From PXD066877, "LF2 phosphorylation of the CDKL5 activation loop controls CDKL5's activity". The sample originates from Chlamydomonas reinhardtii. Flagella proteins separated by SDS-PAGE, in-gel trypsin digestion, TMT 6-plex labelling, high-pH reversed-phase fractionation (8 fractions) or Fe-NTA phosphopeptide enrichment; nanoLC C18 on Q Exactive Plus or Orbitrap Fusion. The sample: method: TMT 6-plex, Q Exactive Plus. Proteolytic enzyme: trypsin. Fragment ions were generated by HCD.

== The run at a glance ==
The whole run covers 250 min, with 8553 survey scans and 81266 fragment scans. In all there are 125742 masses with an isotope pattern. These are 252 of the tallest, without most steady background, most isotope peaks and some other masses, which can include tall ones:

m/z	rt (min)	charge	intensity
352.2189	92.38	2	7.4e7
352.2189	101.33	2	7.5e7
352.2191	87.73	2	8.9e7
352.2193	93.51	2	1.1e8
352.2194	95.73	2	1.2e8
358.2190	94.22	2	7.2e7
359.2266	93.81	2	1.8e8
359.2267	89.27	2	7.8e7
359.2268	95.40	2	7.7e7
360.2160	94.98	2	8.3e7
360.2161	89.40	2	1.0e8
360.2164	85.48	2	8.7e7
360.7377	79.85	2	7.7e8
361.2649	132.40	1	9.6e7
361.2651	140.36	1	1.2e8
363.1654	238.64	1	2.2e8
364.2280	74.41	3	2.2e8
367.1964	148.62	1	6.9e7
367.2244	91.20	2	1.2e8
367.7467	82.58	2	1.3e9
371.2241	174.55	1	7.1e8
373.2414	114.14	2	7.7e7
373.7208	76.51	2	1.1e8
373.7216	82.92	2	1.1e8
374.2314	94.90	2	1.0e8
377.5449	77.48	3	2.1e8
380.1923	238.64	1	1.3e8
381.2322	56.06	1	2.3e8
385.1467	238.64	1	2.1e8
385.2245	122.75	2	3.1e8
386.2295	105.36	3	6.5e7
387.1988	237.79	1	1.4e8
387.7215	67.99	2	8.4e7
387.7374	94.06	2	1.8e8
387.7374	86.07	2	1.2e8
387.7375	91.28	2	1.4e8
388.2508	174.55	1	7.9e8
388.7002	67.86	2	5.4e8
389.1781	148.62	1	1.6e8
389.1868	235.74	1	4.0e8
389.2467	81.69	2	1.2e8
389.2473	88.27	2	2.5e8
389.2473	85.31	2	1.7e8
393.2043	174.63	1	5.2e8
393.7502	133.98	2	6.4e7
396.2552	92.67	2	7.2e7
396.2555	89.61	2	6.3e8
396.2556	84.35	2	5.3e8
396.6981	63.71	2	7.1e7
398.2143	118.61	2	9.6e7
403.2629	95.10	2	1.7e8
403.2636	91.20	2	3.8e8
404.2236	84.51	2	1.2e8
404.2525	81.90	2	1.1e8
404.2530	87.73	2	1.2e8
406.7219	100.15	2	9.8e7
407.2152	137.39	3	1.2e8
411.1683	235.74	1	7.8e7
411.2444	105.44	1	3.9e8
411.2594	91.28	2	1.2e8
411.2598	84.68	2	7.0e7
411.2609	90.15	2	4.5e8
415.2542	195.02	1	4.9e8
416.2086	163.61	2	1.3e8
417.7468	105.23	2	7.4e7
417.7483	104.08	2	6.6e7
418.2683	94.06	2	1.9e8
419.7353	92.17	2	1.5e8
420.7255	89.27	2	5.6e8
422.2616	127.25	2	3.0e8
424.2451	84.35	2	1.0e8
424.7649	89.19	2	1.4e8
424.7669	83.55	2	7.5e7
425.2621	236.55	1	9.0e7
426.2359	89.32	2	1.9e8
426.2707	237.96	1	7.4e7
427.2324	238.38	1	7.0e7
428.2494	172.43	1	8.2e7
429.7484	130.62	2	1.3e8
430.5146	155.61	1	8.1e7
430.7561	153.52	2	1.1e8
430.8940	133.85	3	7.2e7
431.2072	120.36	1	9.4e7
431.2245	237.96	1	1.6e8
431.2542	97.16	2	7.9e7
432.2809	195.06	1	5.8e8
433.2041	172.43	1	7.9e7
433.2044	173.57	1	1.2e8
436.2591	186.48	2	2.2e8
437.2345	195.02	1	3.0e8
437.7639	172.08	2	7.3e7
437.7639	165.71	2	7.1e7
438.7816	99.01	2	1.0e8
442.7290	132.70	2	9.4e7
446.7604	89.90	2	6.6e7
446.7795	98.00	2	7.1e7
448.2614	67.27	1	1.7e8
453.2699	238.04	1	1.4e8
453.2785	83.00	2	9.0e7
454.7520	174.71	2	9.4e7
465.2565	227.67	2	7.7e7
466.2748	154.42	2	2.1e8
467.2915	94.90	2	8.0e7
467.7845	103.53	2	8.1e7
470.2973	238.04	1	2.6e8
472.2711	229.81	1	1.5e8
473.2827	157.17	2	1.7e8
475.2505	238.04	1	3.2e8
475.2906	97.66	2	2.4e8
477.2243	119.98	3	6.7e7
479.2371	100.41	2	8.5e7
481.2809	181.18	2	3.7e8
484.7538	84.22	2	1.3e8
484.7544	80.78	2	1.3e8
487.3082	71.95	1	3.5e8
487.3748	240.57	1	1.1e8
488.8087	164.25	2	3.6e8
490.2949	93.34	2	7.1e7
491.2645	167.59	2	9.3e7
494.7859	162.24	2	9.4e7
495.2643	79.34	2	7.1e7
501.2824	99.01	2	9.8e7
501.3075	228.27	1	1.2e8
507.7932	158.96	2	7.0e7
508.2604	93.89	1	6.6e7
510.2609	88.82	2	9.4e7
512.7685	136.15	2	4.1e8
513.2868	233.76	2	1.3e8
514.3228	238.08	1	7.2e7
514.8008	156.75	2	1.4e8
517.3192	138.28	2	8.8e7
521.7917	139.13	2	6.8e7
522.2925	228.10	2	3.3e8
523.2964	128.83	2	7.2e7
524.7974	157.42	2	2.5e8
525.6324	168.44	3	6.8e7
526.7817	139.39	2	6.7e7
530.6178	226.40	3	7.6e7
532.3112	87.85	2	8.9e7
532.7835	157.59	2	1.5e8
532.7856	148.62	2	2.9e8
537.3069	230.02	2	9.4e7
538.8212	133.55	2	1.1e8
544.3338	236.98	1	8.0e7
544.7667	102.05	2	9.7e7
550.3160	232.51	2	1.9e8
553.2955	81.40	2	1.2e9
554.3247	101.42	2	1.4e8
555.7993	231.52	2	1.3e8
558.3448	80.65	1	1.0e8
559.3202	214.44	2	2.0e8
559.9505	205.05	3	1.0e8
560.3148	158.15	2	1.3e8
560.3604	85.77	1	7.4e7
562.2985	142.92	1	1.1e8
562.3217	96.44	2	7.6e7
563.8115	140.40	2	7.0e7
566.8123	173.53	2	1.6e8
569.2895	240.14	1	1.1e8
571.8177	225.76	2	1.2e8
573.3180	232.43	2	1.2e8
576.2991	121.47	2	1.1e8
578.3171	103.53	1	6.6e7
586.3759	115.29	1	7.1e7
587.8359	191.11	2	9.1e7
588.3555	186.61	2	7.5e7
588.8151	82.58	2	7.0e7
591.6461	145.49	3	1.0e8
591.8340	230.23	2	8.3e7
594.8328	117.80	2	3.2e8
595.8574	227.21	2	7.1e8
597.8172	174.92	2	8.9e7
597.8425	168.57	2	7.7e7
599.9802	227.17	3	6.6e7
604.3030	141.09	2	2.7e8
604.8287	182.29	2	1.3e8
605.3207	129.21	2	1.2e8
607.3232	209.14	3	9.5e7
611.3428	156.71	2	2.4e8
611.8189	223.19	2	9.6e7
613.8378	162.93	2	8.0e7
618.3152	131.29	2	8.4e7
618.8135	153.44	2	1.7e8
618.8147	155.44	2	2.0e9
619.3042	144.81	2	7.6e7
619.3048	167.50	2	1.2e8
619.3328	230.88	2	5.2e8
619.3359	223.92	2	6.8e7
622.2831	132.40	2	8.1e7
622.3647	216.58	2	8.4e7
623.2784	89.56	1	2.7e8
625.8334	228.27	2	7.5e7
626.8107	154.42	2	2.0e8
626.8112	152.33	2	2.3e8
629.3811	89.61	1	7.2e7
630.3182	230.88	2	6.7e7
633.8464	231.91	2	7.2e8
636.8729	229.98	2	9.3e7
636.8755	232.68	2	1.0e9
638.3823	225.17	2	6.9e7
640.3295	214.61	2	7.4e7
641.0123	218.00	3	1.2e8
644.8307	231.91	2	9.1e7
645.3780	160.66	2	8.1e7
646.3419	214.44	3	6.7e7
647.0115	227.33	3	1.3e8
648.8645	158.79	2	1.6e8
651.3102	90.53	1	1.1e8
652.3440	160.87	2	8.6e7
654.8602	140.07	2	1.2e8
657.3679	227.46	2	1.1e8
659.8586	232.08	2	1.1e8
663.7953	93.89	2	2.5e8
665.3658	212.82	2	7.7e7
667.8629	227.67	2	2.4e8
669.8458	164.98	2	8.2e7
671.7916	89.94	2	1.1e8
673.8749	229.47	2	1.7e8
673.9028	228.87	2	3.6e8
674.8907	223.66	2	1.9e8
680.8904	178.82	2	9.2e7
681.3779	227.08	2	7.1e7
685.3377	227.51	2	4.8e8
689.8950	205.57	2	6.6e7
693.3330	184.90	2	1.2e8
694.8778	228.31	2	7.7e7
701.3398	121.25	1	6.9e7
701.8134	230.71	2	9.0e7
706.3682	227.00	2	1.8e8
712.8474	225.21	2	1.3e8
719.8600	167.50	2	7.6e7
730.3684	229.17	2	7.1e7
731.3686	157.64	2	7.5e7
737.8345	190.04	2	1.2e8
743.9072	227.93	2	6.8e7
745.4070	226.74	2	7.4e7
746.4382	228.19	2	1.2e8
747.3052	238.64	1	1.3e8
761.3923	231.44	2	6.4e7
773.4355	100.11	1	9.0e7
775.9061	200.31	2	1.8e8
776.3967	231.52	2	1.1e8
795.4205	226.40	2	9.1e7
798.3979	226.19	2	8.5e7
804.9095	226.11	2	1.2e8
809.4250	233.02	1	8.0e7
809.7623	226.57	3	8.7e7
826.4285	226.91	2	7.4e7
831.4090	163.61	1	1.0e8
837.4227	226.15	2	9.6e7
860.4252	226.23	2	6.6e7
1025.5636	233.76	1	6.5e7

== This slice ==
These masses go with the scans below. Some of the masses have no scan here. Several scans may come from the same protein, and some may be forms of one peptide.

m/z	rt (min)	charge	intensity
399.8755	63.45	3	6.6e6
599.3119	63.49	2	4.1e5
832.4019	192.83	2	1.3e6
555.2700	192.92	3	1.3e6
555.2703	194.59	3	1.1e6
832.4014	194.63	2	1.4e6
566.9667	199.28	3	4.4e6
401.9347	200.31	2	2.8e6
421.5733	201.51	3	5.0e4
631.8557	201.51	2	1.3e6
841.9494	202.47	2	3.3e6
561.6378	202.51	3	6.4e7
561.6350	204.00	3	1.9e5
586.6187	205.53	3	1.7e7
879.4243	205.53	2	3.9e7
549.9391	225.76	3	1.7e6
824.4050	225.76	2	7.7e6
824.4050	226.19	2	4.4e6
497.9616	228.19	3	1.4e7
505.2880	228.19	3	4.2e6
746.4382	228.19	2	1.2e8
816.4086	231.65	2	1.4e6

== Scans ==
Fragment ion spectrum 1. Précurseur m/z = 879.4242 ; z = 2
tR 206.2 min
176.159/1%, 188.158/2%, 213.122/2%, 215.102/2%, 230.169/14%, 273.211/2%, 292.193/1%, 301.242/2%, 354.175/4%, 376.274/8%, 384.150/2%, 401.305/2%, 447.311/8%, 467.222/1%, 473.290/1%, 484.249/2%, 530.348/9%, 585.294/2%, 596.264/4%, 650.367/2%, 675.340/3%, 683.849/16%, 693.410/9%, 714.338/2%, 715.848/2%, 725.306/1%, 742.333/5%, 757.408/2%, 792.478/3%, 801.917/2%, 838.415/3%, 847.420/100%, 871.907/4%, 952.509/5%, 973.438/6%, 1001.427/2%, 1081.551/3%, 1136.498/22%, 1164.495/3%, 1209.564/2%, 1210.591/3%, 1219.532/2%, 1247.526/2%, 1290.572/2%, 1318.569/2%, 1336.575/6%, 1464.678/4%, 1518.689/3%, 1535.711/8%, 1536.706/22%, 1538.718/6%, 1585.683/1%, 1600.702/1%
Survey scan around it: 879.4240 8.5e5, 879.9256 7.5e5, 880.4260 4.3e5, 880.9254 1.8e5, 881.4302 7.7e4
ID: [+42.0106]-AVDREEC[+57.0215]VYM[+15.9949]AK[+229.1629]
Probability: 90%
Next best: n/a
Annotation: 376.27 = y1 | 447.31 = y2 | 757.41 = y4 | 715.85 = y9^2+ | 213.12 = b2 | 484.25 = b4 | 742.33 = b6 | 1001.43 = b8 | 1164.50 = b9 | 530.35 = y3-CH4SO | 693.41 = y4-CH4SO | 792.48 = y5-CH4SO | 952.51 = y6-CH4SO | 1081.55 = y7-CH4SO | 1210.59 = y8-CH4SO | 683.85 = y9-CH4SO^2+ | 467.22 = b4-NH3 | 596.26 = b5-NH3 | 725.31 = b6-NH3 | 1247.53 = b10-CH4SO | 1318.57 = b11-CH4SO | 714.34 = a6 | 973.44 = a8 | 1136.50 = a9 | 847.42 = prec-CH4SO^2+ | 230.17 = cleaved tag

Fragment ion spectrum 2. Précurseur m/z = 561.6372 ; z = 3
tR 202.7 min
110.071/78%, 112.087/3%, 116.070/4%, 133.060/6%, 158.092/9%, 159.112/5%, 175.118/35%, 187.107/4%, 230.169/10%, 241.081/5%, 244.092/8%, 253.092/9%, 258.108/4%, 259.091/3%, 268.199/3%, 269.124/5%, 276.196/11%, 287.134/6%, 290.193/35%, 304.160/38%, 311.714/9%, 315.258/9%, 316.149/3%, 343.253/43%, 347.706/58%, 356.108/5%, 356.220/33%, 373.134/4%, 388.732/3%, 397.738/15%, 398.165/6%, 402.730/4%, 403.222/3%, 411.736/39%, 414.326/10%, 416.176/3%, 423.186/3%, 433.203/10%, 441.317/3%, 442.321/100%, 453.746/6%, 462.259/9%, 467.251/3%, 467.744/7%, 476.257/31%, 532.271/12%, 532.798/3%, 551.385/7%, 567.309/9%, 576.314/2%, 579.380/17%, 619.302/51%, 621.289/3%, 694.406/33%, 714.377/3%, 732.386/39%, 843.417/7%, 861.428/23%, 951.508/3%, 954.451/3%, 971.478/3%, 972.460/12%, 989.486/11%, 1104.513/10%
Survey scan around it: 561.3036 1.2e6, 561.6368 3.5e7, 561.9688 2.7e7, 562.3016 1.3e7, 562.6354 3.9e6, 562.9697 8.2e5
ID: [+229.1629]-LVHDQELSVEER
Probability: 99%
Next best: n/a
Annotation: 175.12 = y1 | 304.16 = y2 | 433.20 = y3 | 532.27 = y4 | 619.30 = y5 | 732.39 = y6 | 861.43 = y7 | 989.49 = y8 | 1104.51 = y9 | 621.29 = y10^2+ | 343.25 = b1 | 442.32 = b2 | 579.38 = b3 | 290.19 = b3^2+ | 694.41 = b4 | 347.71 = b4^2+ | 411.74 = b5^2+ | 951.51 = b6 | 476.26 = b6^2+ | 532.80 = b7^2+ | 576.31 = b8^2+ | 158.09 = y1-NH3 | 287.13 = y2-NH3 | 416.18 = y3-NH3 | 714.38 = y6-H2O | 843.42 = y7-H2O | 971.48 = y8-H2O | 972.46 = y8-NH3 | 402.73 = b5-H2O^2+ | 403.22 = b5-NH3^2+ | 467.25 = b6-H2O^2+ | 467.74 = b6-NH3^2+ | 567.31 = b8-H2O^2+ | 315.26 = a1 | 414.33 = a2 | 551.39 = a3 | 159.11 = internal-SV-CO | 187.11 = internal-SV | 241.08 = internal-EE-H2O | 244.09 = internal-DQ | 253.09 = internal-HD | 258.11 = internal-QE | 259.09 = internal-EE | 316.15 = internal-SVE | 373.13 = internal-DQE | 110.07 = immonium H | 112.09 = immonium R-NH3 | 230.17 = cleaved tag

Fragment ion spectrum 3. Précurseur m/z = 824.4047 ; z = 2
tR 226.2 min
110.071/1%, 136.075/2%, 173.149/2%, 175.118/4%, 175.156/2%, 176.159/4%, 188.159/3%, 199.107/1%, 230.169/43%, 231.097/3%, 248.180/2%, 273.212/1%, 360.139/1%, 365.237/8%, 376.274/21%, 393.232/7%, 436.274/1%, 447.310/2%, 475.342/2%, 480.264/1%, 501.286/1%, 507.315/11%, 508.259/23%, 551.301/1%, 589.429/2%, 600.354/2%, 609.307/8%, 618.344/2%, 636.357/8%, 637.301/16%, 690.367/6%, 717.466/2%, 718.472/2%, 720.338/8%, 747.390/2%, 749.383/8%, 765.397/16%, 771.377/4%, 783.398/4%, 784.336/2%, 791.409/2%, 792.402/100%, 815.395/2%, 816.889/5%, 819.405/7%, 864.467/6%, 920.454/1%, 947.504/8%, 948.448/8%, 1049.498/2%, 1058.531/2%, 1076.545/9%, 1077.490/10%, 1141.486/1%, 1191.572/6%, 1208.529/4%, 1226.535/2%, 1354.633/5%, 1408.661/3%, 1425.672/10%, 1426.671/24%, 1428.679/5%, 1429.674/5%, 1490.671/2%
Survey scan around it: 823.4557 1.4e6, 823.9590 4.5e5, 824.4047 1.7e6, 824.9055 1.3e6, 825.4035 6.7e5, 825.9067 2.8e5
ID: [+229.1629]-YDEM[+15.9949]VEEMK[+229.1629]
Probability: 99%
Next best: n/a
Annotation: 376.27 = y1 | 507.32 = y2 | 636.36 = y3 | 765.40 = y4 | 864.47 = y5 | 393.23 = b1 | 508.26 = b2 | 637.30 = b3 | 784.34 = b4 | 1141.49 = b7 | 618.34 = y3-H2O | 747.39 = y4-H2O | 947.50 = y6-CH4SO | 1076.55 = y7-CH4SO | 1191.57 = y8-CH4SO | 720.34 = b4-CH4SO | 819.41 = b5-CH4SO | 948.45 = b6-CH4SO | 1077.49 = b7-CH4SO | 1208.53 = b8-CH4SO | 365.24 = a1 | 480.26 = a2 | 609.31 = a3 | 792.40 = prec-CH4SO^2+ | 815.40 = prec-H2O^2+ | 136.08 = immonium Y | 230.17 = cleaved tag

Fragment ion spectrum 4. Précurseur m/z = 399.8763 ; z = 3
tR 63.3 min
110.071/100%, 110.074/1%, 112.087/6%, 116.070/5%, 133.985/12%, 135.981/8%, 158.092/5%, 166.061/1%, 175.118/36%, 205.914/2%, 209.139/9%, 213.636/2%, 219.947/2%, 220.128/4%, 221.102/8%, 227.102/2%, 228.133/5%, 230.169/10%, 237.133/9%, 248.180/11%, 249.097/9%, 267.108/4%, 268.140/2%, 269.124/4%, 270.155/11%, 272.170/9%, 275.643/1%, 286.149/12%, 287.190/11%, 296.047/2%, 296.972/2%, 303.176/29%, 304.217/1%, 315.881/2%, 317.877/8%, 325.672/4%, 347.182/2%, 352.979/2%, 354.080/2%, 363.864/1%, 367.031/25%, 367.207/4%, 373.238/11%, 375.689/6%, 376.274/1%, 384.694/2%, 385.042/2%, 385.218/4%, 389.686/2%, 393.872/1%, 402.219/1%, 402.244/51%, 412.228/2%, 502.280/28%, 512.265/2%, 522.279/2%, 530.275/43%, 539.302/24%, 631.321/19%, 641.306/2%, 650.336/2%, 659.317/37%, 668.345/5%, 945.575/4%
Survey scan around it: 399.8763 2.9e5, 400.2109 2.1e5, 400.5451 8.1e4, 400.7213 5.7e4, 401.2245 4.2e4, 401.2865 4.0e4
ID: [+229.1629]-GNEEHVQR
Probability: 99%
Next best: n/a
Annotation: 175.12 = y1 | 303.18 = y2 | 402.24 = y3 | 539.30 = y4 | 270.16 = y4^2+ | 668.35 = y5 | 287.19 = b1 | 530.28 = b3 | 659.32 = b4 | 158.09 = y1-NH3 | 286.15 = y2-NH3 | 385.22 = y3-NH3 | 522.28 = y4-NH3 | 650.34 = y5-H2O | 325.67 = y5-H2O^2+ | 641.31 = b4-H2O | 389.69 = b5-H2O^2+ | 373.24 = a2 | 502.28 = a3 | 631.32 = a4 | 393.87 = prec-H2O^3+ | 209.14 = internal-HV-CO | 228.13 = internal-VQ | 237.13 = internal-HV | 249.10 = internal-EH-H2O | 267.11 = internal-EH | 110.07 = immonium H | 112.09 = immonium R-NH3 | 230.17 = cleaved tag

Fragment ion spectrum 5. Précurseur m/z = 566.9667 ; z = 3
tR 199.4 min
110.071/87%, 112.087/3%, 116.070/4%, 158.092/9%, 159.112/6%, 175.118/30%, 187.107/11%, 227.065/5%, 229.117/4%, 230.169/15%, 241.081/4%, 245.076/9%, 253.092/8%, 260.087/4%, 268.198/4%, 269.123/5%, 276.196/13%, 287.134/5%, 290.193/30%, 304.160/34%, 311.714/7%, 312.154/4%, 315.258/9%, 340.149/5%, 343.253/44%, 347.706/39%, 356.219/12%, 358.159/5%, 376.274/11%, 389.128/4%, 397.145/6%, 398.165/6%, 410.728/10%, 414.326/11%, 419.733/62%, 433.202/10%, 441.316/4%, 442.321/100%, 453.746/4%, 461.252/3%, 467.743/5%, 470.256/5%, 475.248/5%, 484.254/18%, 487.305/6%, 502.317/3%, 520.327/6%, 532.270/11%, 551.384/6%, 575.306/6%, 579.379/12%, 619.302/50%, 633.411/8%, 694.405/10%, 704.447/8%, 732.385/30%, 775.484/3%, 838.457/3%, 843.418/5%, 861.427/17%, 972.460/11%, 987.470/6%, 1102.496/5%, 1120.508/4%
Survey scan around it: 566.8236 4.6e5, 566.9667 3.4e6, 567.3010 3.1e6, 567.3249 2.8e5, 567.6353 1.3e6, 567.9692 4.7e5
ID: no confident match

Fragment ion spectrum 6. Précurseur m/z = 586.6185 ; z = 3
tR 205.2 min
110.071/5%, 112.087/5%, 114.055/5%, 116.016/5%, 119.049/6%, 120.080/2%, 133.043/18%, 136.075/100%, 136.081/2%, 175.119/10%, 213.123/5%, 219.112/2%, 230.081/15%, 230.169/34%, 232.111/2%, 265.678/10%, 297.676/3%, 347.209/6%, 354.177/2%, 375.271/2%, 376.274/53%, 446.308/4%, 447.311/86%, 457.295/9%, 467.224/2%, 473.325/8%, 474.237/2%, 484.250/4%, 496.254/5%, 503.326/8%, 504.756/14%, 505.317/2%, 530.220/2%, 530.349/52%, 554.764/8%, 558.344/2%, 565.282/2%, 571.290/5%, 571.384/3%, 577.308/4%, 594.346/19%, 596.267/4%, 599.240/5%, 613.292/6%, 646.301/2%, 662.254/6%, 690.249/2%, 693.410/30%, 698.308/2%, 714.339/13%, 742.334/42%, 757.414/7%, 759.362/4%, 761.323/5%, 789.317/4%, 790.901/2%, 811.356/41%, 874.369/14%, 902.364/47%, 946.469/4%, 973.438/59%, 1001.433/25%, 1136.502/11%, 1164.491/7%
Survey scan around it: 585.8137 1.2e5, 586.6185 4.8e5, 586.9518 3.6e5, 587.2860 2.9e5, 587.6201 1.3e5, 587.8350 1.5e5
Same neutral mass as scan 1, in a different charge state. The peaks in common include scan 1's b2, b4, b6, b8, b9, y1, y2 and y4.
ID: [+42.0106]-AVDREEC[+57.0215]VYM[+15.9949]AK[+229.1629]
Probability: 99%
Next best: n/a
Annotation: 376.27 = y1 | 447.31 = y2 | 594.35 = y3 | 297.68 = y3^2+ | 757.41 = y4 | 114.06 = b1 | 213.12 = b2 | 484.25 = b4 | 613.29 = b5 | 742.33 = b6 | 902.36 = b7 | 1001.43 = b8 | 1164.49 = b9 | 530.35 = y3-CH4SO | 265.68 = y3-CH4SO^2+ | 693.41 = y4-CH4SO | 467.22 = b4-NH3 | 596.27 = b5-NH3 | 714.34 = a6 | 874.37 = a7 | 973.44 = a8 | 1136.50 = a9 | 565.28 = prec-CH4SO^3+ | 530.22 = internal-DREE | 112.09 = immonium R-NH3 | 133.04 = immonium C(cam) | 136.08 = immonium Y | 230.17 = cleaved tag

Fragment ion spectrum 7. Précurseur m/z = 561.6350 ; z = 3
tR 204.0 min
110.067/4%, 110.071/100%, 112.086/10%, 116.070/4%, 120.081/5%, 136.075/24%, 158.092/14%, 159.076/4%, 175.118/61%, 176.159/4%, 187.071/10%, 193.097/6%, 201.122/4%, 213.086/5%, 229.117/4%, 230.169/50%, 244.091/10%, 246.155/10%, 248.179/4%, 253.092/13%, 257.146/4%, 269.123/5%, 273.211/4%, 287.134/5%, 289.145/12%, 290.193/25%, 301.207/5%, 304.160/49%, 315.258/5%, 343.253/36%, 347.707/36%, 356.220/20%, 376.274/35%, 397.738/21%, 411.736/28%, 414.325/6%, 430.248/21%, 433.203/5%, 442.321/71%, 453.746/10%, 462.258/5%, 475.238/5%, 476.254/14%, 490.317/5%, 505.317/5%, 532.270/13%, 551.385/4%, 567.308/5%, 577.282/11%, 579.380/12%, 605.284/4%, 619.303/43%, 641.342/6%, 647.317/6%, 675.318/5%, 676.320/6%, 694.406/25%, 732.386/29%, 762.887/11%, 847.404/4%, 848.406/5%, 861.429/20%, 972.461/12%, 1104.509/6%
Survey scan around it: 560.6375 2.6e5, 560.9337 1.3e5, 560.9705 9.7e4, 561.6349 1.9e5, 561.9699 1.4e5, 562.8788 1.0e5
Same precursor as scan 2. Recurring here: that scan's y1, y2, y3, y4, y5, y6, y7 and y9.
ID: [+229.1629]-LVHDQELSVEER
Probability: 99%
Next best: n/a
Annotation: 175.12 = y1 | 304.16 = y2 | 433.20 = y3 | 532.27 = y4 | 619.30 = y5 | 732.39 = y6 | 861.43 = y7 | 1104.51 = y9 | 343.25 = b1 | 442.32 = b2 | 579.38 = b3 | 290.19 = b3^2+ | 694.41 = b4 | 347.71 = b4^2+ | 411.74 = b5^2+ | 476.25 = b6^2+ | 158.09 = y1-NH3 | 287.13 = y2-NH3 | 972.46 = y8-NH3 | 567.31 = b8-H2O^2+ | 315.26 = a1 | 414.33 = a2 | 551.39 = a3 | 201.12 = internal-LS | 229.12 = internal-VE | 244.09 = internal-DQ | 253.09 = internal-HD | 110.07 = immonium H | 112.09 = immonium R-NH3 | 230.17 = cleaved tag

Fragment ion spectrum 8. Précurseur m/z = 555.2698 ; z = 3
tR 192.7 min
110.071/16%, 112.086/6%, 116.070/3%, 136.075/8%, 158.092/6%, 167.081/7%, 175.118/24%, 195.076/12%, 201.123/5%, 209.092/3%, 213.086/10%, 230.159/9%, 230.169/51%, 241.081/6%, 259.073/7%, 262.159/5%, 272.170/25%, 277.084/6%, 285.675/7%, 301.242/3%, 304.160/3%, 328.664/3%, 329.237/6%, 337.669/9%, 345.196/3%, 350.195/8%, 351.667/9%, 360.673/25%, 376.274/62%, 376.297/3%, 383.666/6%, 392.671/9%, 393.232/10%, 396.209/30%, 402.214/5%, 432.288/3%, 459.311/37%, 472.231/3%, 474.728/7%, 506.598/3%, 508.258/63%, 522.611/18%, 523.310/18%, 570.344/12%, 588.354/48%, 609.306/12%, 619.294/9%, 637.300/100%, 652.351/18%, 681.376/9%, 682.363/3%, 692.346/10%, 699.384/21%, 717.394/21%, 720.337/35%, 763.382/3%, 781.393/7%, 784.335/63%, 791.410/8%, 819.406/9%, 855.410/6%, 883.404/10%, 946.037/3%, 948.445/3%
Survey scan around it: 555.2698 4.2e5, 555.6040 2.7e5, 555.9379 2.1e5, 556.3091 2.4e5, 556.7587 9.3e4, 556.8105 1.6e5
Relative to scan 3, the neutral mass is about 15.99 Da heavier. Recurring here: scan 3's b1, b2, b3, b4 and y1. Shifted by that mass: scan 3's y2 to 523.31, y3 to 652.35, y4 to 781.39.
ID: [+229.1629]-YDEM[+15.9949]VEEM[+15.9949]K[+229.1629]
Probability: 99%
Next best: n/a
Annotation: 376.27 = y1 | 523.31 = y2 | 262.16 = y2^2+ | 652.35 = y3 | 781.39 = y4 | 393.23 = b1 | 508.26 = b2 | 637.30 = b3 | 784.34 = b4 | 883.40 = b5 | 459.31 = y2-CH4SO | 230.16 = y2-CH4SO^2+ | 588.35 = y3-CH4SO | 717.39 = y4-CH4SO | 763.38 = y4-H2O | 619.29 = b3-H2O | 720.34 = b4-CH4SO | 819.41 = b5-CH4SO | 948.45 = b6-CH4SO | 609.31 = a3 | 855.41 = a5 | 259.07 = internal-EM[+15.9949]-H2O | 277.08 = internal-EM[+15.9949] | 136.08 = immonium Y | 230.17 = cleaved tag

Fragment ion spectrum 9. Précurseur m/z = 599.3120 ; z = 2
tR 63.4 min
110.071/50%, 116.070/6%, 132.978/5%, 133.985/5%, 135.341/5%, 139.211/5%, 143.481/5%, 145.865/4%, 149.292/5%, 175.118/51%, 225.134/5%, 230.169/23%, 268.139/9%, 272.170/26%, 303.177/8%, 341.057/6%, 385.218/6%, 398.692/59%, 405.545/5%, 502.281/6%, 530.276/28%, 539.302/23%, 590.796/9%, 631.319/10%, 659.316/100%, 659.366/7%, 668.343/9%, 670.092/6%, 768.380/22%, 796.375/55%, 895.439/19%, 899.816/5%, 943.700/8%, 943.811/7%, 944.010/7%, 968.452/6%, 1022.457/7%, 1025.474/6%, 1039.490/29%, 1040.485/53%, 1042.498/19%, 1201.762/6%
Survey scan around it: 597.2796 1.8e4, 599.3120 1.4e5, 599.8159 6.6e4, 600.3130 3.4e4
Same neutral mass as scan 4, in a different charge state and at about the same time. Recurring here: that scan's b3, b4, y1, y2, y4 and y5.
ID: [+229.1629]-GNEEHVQR
Probability: 95%
Next best: n/a
Annotation: 175.12 = y1 | 303.18 = y2 | 539.30 = y4 | 668.34 = y5 | 530.28 = b3 | 659.32 = b4 | 796.38 = b5 | 398.69 = b5^2+ | 895.44 = b6 | 385.22 = y3-NH3 | 502.28 = a3 | 631.32 = a4 | 768.38 = a5 | 590.80 = prec-NH3^2+ | 110.07 = immonium H | 230.17 = cleaved tag

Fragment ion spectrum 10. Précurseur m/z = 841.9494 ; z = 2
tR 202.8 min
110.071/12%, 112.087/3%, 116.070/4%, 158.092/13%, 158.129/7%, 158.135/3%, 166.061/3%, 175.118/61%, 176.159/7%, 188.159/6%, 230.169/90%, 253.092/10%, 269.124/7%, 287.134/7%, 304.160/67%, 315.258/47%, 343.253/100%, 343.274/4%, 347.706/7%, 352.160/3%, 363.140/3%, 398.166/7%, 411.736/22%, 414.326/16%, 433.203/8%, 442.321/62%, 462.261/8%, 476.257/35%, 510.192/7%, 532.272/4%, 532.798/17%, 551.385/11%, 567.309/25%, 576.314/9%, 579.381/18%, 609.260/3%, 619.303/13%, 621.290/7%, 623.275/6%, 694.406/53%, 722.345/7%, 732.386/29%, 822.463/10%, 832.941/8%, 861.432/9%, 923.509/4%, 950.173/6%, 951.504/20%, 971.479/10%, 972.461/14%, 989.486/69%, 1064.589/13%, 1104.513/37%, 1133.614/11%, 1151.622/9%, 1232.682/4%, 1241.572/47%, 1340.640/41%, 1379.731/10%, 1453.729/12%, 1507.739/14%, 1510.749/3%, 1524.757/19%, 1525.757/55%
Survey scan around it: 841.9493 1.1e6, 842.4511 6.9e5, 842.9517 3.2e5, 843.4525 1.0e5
Same neutral mass as scan 7, at another charge. Recurring here: that scan's y1, y2, y3, y4, y5, y6, y7 and y9.
ID: [+229.1629]-LVHDQELSVEER
Probability: 99%
Next best: n/a
Annotation: 175.12 = y1 | 304.16 = y2 | 433.20 = y3 | 532.27 = y4 | 619.30 = y5 | 732.39 = y6 | 861.43 = y7 | 989.49 = y8 | 1104.51 = y9 | 1241.57 = y10 | 621.29 = y10^2+ | 1340.64 = y11 | 343.25 = b1 | 442.32 = b2 | 579.38 = b3 | 694.41 = b4 | 822.46 = b5 | 951.50 = b6 | 476.26 = b6^2+ | 1064.59 = b7 | 532.80 = b7^2+ | 1151.62 = b8 | 576.31 = b8^2+ | 1379.73 = b10 | 158.09 = y1-NH3 | 287.13 = y2-NH3 | 971.48 = y8-H2O | 972.46 = y8-NH3 | 1133.61 = b8-H2O | 567.31 = b8-H2O^2+ | 1232.68 = b9-H2O | 315.26 = a1 | 414.33 = a2 | 551.39 = a3 | 923.51 = a6 | 832.94 = prec-H2O^2+ | 253.09 = internal-HD | 352.16 = internal-VHD | 510.19 = internal-HDQE | 110.07 = immonium H | 112.09 = immonium R-NH3 | 230.17 = cleaved tag

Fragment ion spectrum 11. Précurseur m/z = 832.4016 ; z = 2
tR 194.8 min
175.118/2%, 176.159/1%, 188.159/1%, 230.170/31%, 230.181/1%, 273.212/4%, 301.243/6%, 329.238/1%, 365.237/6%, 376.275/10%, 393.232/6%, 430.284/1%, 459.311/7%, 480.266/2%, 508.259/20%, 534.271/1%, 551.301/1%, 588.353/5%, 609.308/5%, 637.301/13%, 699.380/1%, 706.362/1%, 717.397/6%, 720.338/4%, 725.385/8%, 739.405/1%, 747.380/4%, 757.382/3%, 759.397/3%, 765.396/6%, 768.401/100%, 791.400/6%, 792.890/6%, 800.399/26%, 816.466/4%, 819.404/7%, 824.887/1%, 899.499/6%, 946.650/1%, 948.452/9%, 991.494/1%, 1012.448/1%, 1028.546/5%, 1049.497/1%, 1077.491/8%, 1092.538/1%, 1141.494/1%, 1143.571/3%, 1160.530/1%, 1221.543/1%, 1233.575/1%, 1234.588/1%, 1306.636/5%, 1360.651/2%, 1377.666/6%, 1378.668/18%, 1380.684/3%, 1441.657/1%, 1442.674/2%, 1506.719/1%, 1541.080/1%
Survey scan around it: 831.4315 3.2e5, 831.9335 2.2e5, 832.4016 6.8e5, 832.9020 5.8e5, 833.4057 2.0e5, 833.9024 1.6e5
Same neutral mass as scan 8, at another charge, but 2 min later. Shared peaks include that scan's b1, b2, b3 and y1.
ID: [+229.1629]-YDEM[+15.9949]VEEM[+15.9949]K[+229.1629]
Probability: 99%
Next best: n/a
Annotation: 376.28 = y1 | 393.23 = b1 | 508.26 = b2 | 637.30 = b3 | 1012.45 = b6 | 1141.49 = b7 | 459.31 = y2-CH4SO | 588.35 = y3-CH4SO | 717.40 = y4-CH4SO | 816.47 = y5-CH4SO | 1092.54 = y7-CH4SO | 720.34 = b4-CH4SO | 819.40 = b5-CH4SO | 948.45 = b6-CH4SO | 1077.49 = b7-CH4SO | 365.24 = a1 | 480.27 = a2 | 609.31 = a3 | 800.40 = prec-CH4SO^2+ | 230.17 = cleaved tag

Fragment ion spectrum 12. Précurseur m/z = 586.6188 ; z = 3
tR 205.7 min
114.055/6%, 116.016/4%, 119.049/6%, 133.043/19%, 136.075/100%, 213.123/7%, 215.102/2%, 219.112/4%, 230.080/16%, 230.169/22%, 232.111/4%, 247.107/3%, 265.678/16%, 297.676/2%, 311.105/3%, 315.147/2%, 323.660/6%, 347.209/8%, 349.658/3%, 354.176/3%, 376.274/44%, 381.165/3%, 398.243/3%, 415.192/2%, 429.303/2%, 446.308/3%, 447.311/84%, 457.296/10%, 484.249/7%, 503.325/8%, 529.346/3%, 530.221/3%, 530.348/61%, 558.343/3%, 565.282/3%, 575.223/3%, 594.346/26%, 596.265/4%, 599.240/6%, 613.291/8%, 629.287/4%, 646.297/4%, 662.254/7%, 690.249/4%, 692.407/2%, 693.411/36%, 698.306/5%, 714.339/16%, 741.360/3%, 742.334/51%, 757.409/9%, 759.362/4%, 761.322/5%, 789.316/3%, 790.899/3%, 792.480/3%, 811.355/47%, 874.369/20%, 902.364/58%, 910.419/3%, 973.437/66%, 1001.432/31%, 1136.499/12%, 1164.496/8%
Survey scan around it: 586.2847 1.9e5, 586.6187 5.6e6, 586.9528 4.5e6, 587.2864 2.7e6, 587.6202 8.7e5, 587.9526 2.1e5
Same neutral mass as scan 1, in a different charge state and at about the same time. Recurring here: that scan's b2, b4, b6, b8, b9, y1, y2 and y4.
ID: [+42.0106]-AVDREEC[+57.0215]VYM[+15.9949]AK[+229.1629]
Probability: 99%
Next best: n/a
Annotation: 376.27 = y1 | 447.31 = y2 | 594.35 = y3 | 297.68 = y3^2+ | 757.41 = y4 | 114.06 = b1 | 213.12 = b2 | 484.25 = b4 | 613.29 = b5 | 742.33 = b6 | 902.36 = b7 | 1001.43 = b8 | 1164.50 = b9 | 429.30 = y2-H2O | 530.35 = y3-CH4SO | 265.68 = y3-CH4SO^2+ | 693.41 = y4-CH4SO | 792.48 = y5-CH4SO | 629.29 = y8-NH3^2+ | 596.27 = b5-NH3 | 714.34 = a6 | 874.37 = a7 | 973.44 = a8 | 1136.50 = a9 | 565.28 = prec-CH4SO^3+ | 215.10 = internal-VD | 311.11 = internal-YM[+15.9949] | 415.19 = internal-REE | 530.22 = internal-DREE | 575.22 = internal-REEC[+57.0215] | 133.04 = immonium C(cam) | 136.08 = immonium Y | 230.17 = cleaved tag

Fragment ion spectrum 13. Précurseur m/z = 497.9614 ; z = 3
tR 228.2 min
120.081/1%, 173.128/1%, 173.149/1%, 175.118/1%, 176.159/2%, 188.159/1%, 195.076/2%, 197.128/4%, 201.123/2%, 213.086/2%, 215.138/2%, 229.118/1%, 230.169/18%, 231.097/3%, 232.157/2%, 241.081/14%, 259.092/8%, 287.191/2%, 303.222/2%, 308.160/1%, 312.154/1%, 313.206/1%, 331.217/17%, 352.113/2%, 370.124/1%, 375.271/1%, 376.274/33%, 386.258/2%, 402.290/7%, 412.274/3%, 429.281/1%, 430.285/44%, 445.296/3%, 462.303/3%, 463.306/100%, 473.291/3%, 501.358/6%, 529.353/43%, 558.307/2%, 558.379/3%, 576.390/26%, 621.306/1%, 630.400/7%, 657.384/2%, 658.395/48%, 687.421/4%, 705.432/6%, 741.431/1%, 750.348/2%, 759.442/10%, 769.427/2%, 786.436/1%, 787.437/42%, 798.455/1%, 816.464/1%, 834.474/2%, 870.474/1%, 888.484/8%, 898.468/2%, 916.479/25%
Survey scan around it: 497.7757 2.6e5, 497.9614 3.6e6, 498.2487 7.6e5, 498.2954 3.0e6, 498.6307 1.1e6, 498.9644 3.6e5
ID: [+229.1629]-TVVEEELSK[+229.1629]
Probability: 99%
Next best: n/a
Annotation: 376.27 = y1 | 463.31 = y2 | 232.16 = y2^2+ | 576.39 = y3 | 705.43 = y4 | 834.47 = y5 | 331.22 = b1 | 430.29 = b2 | 529.35 = b3 | 658.40 = b4 | 787.44 = b5 | 916.48 = b6 | 445.30 = y2-H2O | 558.38 = y3-H2O | 687.42 = y4-H2O | 816.46 = y5-H2O | 412.27 = b2-H2O | 769.43 = b5-H2O | 898.47 = b6-H2O | 303.22 = a1 | 402.29 = a2 | 501.36 = a3 | 630.40 = a4 | 759.44 = a5 | 888.48 = a6 | 173.13 = internal-LS-CO | 201.12 = internal-LS | 229.12 = internal-VE | 231.10 = internal-EE-CO | 241.08 = internal-EE-H2O | 259.09 = internal-EE | 230.17 = cleaved tag

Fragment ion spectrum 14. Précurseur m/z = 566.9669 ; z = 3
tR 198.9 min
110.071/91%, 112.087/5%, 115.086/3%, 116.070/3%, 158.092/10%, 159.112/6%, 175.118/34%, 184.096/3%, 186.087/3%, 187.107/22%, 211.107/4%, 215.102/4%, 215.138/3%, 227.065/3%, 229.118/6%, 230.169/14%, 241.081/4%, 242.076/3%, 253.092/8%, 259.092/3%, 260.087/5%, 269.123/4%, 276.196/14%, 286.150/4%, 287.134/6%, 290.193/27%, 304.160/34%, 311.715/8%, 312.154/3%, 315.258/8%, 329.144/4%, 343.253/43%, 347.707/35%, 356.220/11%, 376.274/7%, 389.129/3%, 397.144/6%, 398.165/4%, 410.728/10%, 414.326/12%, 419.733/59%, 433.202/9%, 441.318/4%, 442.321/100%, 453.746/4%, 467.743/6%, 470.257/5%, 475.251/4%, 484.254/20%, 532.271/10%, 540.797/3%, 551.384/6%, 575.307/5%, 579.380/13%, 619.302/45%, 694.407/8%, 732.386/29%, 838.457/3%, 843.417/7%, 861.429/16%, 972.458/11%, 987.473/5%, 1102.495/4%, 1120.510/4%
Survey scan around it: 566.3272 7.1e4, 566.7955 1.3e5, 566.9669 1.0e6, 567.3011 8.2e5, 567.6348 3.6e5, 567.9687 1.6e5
ID: no confident match

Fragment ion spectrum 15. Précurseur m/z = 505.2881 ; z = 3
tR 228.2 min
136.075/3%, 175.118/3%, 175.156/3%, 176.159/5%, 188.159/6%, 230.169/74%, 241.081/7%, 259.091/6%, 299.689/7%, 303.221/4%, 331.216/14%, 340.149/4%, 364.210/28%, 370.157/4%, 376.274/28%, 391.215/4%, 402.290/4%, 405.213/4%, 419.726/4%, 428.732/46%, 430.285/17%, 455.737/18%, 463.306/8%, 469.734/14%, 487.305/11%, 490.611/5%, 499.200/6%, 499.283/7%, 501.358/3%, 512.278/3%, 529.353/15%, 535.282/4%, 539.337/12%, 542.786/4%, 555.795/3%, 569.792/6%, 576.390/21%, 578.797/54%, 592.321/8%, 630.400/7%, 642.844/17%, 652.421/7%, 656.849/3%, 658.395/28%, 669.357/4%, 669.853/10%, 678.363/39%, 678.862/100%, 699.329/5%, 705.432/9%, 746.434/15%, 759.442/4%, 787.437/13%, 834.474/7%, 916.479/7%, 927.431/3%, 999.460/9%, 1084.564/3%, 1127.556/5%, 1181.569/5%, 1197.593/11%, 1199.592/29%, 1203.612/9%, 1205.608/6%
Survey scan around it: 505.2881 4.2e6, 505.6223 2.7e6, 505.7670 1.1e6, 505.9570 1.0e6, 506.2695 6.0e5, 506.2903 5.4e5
Compared with scan 13, the neutral mass is about 21.98 Da heavier. Shared peaks include scan 13's b1, b2, b3, b4, b5, y1, y2 and y3.
ID: [+229.1629]-TVVEEELSK[+229.1629], carrying a sodium ion in place of a proton (+21.982 Da) at an undetermined site
Probability: 90%
Next best: n/a
Annotation: 376.27 = y1 | 463.31 = y2 | 576.39 = y3 | 364.21 = y4^2+ | 428.73 = y5^2+ | 1084.56 = y7 | 542.79 = y7^2+ | 592.32 = y8^2+ | 331.22 = b1 | 430.29 = b2 | 529.35 = b3 | 658.40 = b4 | 787.44 = b5 | 419.73 = y5-H2O^2+ | 303.22 = a1 | 402.29 = a2 | 501.36 = a3 | 630.40 = a4 | 759.44 = a5 | 499.28 = prec-H2O^3+ | 230.17 = cleaved tag

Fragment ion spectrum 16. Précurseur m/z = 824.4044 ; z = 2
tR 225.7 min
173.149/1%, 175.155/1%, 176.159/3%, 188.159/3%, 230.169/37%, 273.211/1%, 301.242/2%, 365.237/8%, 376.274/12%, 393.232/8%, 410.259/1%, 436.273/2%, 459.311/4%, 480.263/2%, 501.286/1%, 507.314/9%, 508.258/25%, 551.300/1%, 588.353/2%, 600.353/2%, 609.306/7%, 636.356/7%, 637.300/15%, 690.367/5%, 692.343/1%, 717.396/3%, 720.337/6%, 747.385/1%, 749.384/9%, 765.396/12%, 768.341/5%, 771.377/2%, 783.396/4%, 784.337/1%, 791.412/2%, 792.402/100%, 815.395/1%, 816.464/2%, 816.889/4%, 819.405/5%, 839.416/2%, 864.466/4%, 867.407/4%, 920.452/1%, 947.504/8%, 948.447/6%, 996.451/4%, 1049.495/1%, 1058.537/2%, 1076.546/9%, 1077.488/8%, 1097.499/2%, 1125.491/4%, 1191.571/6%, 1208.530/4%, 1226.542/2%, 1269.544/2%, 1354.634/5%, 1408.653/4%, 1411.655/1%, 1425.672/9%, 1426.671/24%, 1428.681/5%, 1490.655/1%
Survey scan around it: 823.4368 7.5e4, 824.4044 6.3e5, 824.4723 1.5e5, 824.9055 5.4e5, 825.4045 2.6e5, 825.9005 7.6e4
The same precursor as scan 3. Recurring here: scan 3's b2, b3, b4, y1, y2, y3, y4 and y5.
ID: [+229.1629]-YDEM[+15.9949]VEEMK[+229.1629]
Probability: 99%
Next best: n/a
Annotation: 376.27 = y1 | 507.31 = y2 | 636.36 = y3 | 765.40 = y4 | 864.47 = y5 | 393.23 = b1 | 508.26 = b2 | 637.30 = b3 | 784.34 = b4 | 747.39 = y4-H2O | 947.50 = y6-CH4SO | 1076.55 = y7-CH4SO | 1191.57 = y8-CH4SO | 720.34 = b4-CH4SO | 819.41 = b5-CH4SO | 948.45 = b6-CH4SO | 1077.49 = b7-CH4SO | 1208.53 = b8-CH4SO | 365.24 = a1 | 480.26 = a2 | 609.31 = a3 | 792.40 = prec-CH4SO^2+ | 815.40 = prec-H2O^2+ | 230.17 = cleaved tag

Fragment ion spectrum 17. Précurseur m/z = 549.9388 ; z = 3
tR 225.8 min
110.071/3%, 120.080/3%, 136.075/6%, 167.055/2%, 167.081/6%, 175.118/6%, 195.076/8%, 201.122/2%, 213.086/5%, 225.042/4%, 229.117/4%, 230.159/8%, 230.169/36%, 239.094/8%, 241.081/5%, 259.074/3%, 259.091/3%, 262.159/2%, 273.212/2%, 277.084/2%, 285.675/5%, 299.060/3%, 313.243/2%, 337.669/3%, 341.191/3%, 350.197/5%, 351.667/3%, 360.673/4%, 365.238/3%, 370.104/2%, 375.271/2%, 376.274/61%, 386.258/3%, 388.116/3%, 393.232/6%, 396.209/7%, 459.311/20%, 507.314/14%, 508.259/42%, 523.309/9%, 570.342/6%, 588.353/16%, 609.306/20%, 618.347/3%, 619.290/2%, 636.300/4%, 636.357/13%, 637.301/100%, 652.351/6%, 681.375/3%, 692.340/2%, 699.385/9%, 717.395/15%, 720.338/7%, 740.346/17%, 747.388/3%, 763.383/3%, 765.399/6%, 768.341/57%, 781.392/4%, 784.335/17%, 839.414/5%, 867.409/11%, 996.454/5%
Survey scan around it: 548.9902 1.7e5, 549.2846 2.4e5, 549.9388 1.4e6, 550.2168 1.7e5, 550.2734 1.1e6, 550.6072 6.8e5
Same neutral mass as scan 3, at another charge and at about the same time. A modification may sit on another residue here, which would move the fragments between the two sites. Shared peaks include scan 3's b1, b2, b3 and y1.
ID: [+229.1629]-YDEMVEEM[+15.9949]K[+229.1629]
Probability: 95%
Next best: n/a
Annotation: 376.27 = y1 | 523.31 = y2 | 262.16 = y2^2+ | 652.35 = y3 | 781.39 = y4 | 393.23 = b1 | 508.26 = b2 | 637.30 = b3 | 768.34 = b4 | 867.41 = b5 | 996.45 = b6 | 459.31 = y2-CH4SO | 230.16 = y2-CH4SO^2+ | 588.35 = y3-CH4SO | 717.40 = y4-CH4SO | 763.38 = y4-H2O | 619.29 = b3-H2O | 365.24 = a1 | 609.31 = a3 | 740.35 = a4 | 839.41 = a5 | 201.12 = internal-VE-CO | 229.12 = internal-VE | 241.08 = internal-EE-H2O | 259.07 = internal-EM[+15.9949]-H2O | 259.09 = internal-EE | 277.08 = internal-EM[+15.9949] | 136.08 = immonium Y | 230.17 = cleaved tag

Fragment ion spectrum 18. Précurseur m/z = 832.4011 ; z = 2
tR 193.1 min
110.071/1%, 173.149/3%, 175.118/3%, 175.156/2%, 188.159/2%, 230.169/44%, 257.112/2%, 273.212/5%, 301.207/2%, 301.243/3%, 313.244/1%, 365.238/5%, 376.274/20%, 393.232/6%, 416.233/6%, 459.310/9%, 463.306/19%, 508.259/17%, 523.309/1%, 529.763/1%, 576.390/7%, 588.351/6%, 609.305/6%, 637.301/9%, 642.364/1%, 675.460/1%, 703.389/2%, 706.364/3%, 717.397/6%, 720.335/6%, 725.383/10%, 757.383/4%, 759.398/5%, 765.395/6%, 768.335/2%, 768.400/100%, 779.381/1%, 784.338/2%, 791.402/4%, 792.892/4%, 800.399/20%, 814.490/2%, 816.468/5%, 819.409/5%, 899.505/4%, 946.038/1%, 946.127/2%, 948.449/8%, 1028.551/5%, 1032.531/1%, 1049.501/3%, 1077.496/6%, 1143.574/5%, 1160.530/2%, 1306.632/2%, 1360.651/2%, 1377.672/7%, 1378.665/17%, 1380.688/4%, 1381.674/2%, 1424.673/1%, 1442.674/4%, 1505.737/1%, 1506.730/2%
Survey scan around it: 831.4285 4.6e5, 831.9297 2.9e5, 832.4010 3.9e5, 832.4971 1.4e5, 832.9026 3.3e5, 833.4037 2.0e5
The same neutral mass as scan 8, in a different charge state and at about the same time. The peaks in common include scan 8's b1, b2, b3, b4, y1 and y2.
ID: [+229.1629]-YDEM[+15.9949]VEEM[+15.9949]K[+229.1629]
Probability: 90%
Next best: n/a
Annotation: 376.27 = y1 | 523.31 = y2 | 393.23 = b1 | 508.26 = b2 | 637.30 = b3 | 784.34 = b4 | 459.31 = y2-CH4SO | 588.35 = y3-CH4SO | 717.40 = y4-CH4SO | 816.47 = y5-CH4SO | 720.34 = b4-CH4SO | 819.41 = b5-CH4SO | 948.45 = b6-CH4SO | 1077.50 = b7-CH4SO | 365.24 = a1 | 609.31 = a3 | 800.40 = prec-CH4SO^2+ | 230.17 = cleaved tag

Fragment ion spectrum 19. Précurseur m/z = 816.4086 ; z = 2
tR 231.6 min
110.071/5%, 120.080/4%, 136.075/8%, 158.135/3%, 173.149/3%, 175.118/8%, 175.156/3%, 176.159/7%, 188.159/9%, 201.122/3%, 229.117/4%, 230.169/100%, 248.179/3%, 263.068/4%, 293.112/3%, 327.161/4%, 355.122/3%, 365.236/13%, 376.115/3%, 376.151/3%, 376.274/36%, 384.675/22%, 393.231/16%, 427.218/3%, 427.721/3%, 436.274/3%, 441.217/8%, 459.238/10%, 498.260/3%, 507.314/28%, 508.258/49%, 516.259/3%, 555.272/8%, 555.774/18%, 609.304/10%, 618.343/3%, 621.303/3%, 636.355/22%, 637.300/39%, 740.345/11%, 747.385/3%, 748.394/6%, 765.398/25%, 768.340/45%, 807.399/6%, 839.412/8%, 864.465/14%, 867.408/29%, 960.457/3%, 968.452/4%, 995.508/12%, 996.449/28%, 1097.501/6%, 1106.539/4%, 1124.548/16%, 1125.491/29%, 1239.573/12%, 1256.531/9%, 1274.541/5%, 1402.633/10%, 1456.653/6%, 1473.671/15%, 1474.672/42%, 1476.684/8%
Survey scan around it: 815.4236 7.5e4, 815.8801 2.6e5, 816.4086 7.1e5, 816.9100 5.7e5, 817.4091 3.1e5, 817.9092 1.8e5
Relative to scan 16, the neutral mass is about 15.99 Da lighter. Shared peaks include scan 16's b1, b2, b3, y1, y2, y3, y4 and y5. Moved by the same mass: scan 16's b4 to 768.34.
ID: [+229.1629]-YDEMVEEMK[+229.1629]
Probability: 99%
Next best: n/a
Annotation: 376.27 = y1 | 507.31 = y2 | 636.36 = y3 | 765.40 = y4 | 864.47 = y5 | 995.51 = y6 | 498.26 = y6^2+ | 1124.55 = y7 | 1239.57 = y8 | 393.23 = b1 | 508.26 = b2 | 637.30 = b3 | 768.34 = b4 | 867.41 = b5 | 996.45 = b6 | 1125.49 = b7 | 1256.53 = b8 | 618.34 = y3-H2O | 747.39 = y4-H2O | 1106.54 = y7-H2O | 365.24 = a1 | 609.30 = a3 | 740.35 = a4 | 839.41 = a5 | 968.45 = a6 | 1097.50 = a7 | 807.40 = prec-H2O^2+ | 201.12 = internal-VE-CO | 229.12 = internal-VE | 376.12 = internal-DEM | 136.08 = immonium Y | 230.17 = cleaved tag

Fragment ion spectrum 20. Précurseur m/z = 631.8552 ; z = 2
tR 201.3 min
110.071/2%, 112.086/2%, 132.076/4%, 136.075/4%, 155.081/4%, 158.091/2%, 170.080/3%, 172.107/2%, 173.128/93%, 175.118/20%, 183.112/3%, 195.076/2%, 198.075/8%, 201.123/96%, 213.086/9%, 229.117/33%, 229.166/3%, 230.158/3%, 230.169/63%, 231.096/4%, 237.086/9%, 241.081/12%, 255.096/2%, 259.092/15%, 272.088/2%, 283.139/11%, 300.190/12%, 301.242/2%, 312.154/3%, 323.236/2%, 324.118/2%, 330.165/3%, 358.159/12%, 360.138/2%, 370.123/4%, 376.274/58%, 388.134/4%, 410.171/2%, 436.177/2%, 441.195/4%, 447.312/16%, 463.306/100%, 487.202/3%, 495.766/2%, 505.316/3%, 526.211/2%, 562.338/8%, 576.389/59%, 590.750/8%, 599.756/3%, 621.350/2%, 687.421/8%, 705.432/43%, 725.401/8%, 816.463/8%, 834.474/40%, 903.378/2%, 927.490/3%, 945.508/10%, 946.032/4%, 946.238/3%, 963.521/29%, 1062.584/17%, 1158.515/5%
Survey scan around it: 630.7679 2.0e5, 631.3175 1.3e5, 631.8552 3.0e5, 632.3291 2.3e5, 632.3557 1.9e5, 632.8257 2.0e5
Compared with scan 13, the neutral mass is about 229.17 Da lighter. The peaks in common include that scan's y1, y2, y3, y4 and y5. Moved by the same mass: scan 13's b2 to 201.12, b3 to 300.19.
ID: TVVEEELSK[+229.1629]
Probability: 99%
Next best: n/a
Annotation: 376.27 = y1 | 463.31 = y2 | 576.39 = y3 | 705.43 = y4 | 834.47 = y5 | 963.52 = y6 | 1062.58 = y7 | 201.12 = b2 | 300.19 = b3 | 687.42 = y4-H2O | 816.46 = y5-H2O | 945.51 = y6-H2O | 183.11 = b2-H2O | 173.13 = a2 | 229.12 = internal-VE | 231.10 = internal-EE-CO | 241.08 = internal-EE-H2O | 259.09 = internal-EE | 312.15 = internal-ELS-H2O | 330.17 = internal-ELS | 358.16 = internal-VEE | 370.12 = internal-EEE-H2O | 388.13 = internal-EEE | 487.20 = internal-VEEE | 230.17 = cleaved tag

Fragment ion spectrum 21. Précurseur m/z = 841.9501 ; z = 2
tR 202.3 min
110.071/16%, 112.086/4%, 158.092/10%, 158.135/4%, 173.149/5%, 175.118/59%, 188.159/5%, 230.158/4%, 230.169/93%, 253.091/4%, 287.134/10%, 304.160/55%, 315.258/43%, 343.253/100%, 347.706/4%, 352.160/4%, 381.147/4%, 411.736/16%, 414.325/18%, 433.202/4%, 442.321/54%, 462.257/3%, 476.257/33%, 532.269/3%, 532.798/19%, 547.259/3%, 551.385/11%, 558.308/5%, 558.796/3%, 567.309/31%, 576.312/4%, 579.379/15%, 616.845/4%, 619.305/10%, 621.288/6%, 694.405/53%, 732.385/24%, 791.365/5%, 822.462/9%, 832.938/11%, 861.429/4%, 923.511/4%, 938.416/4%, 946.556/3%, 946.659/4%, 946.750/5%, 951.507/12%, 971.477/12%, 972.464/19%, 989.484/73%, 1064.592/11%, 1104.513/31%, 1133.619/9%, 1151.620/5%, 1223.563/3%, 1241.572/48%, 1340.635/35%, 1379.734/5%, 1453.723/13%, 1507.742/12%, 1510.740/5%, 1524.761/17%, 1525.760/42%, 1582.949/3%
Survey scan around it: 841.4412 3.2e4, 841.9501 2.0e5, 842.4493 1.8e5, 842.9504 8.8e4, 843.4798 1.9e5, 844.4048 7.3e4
Same precursor as scan 10. The peaks in common include scan 10's y5, y6, y7, y8, y9, y10, y10^2+ and y11.
ID: [+229.1629]-LVHDQELSVEER
Probability: 99%
Next best: n/a
Annotation: 175.12 = y1 | 304.16 = y2 | 433.20 = y3 | 532.27 = y4 | 619.31 = y5 | 732.39 = y6 | 861.43 = y7 | 989.48 = y8 | 1104.51 = y9 | 1241.57 = y10 | 621.29 = y10^2+ | 1340.64 = y11 | 343.25 = b1 | 442.32 = b2 | 579.38 = b3 | 694.41 = b4 | 822.46 = b5 | 951.51 = b6 | 476.26 = b6^2+ | 1064.59 = b7 | 532.80 = b7^2+ | 1151.62 = b8 | 576.31 = b8^2+ | 1379.73 = b10 | 158.09 = y1-NH3 | 287.13 = y2-NH3 | 971.48 = y8-H2O | 972.46 = y8-NH3 | 1223.56 = y10-H2O | 1133.62 = b8-H2O | 567.31 = b8-H2O^2+ | 616.85 = b9-H2O^2+ | 315.26 = a1 | 414.33 = a2 | 551.39 = a3 | 923.51 = a6 | 832.94 = prec-H2O^2+ | 253.09 = internal-HD | 352.16 = internal-VHD | 381.15 = internal-HDQ | 110.07 = immonium H | 112.09 = immonium R-NH3 | 230.17 = cleaved tag

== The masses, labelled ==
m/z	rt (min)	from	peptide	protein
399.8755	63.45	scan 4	[+229.1629]-GNEEHVQR	14-3-3-like protein (P52908)
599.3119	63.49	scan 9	[+229.1629]-GNEEHVQR	14-3-3-like protein (P52908)
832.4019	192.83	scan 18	[+229.1629]-YDEM[+15.9949]VEEM[+15.9949]K[+229.1629]	14-3-3-like protein (P52908)
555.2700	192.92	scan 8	[+229.1629]-YDEM[+15.9949]VEEM[+15.9949]K[+229.1629]	14-3-3-like protein (P52908)
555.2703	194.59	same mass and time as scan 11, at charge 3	[+229.1629]-YDEM[+15.9949]VEEM[+15.9949]K[+229.1629]	14-3-3-like protein (P52908)
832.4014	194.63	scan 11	[+229.1629]-YDEM[+15.9949]VEEM[+15.9949]K[+229.1629]	14-3-3-like protein (P52908)
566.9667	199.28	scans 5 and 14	unknown	-
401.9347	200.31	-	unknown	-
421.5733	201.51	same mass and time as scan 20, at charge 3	TVVEEELSK[+229.1629]	14-3-3-like protein (P52908)
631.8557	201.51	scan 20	TVVEEELSK[+229.1629]	14-3-3-like protein (P52908)
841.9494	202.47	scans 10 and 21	[+229.1629]-LVHDQELSVEER	14-3-3-like protein (P52908)
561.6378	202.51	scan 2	[+229.1629]-LVHDQELSVEER	14-3-3-like protein (P52908)
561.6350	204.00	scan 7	[+229.1629]-LVHDQELSVEER	14-3-3-like protein (P52908)
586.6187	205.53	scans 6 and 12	[+42.0106]-AVDREEC[+57.0215]VYM[+15.9949]AK[+229.1629]	14-3-3-like protein (P52908)
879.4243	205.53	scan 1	[+42.0106]-AVDREEC[+57.0215]VYM[+15.9949]AK[+229.1629]	14-3-3-like protein (P52908)
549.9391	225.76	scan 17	[+229.1629]-YDEMVEEM[+15.9949]K[+229.1629]	14-3-3-like protein (P52908)
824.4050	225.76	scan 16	[+229.1629]-YDEM[+15.9949]VEEMK[+229.1629]	14-3-3-like protein (P52908)
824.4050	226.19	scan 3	[+229.1629]-YDEM[+15.9949]VEEMK[+229.1629]	14-3-3-like protein (P52908)
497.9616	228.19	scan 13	[+229.1629]-TVVEEELSK[+229.1629]	14-3-3-like protein (P52908)
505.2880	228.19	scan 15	[+229.1629]-TVVEEELSK[+229.1629] and a sodium ion in place of a proton (+21.982 Da), position not fixed by the fragments	14-3-3-like protein (P52908)
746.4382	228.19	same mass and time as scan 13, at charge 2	[+229.1629]-TVVEEELSK[+229.1629]	14-3-3-like protein (P52908)
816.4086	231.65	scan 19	[+229.1629]-YDEMVEEMK[+229.1629]	14-3-3-like protein (P52908)

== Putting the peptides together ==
- Scans 1, 2, 3, 4, 6, 7, 8, 9, 10, 11, 12, 13, 15, 16, 17, 18, 19, 20 and 21: 5 peptides of 14-3-3-like protein (P52908). These scans cover residues 2-13, 21-29, 34-45, 77-84 and 90-98 of its 259 residues.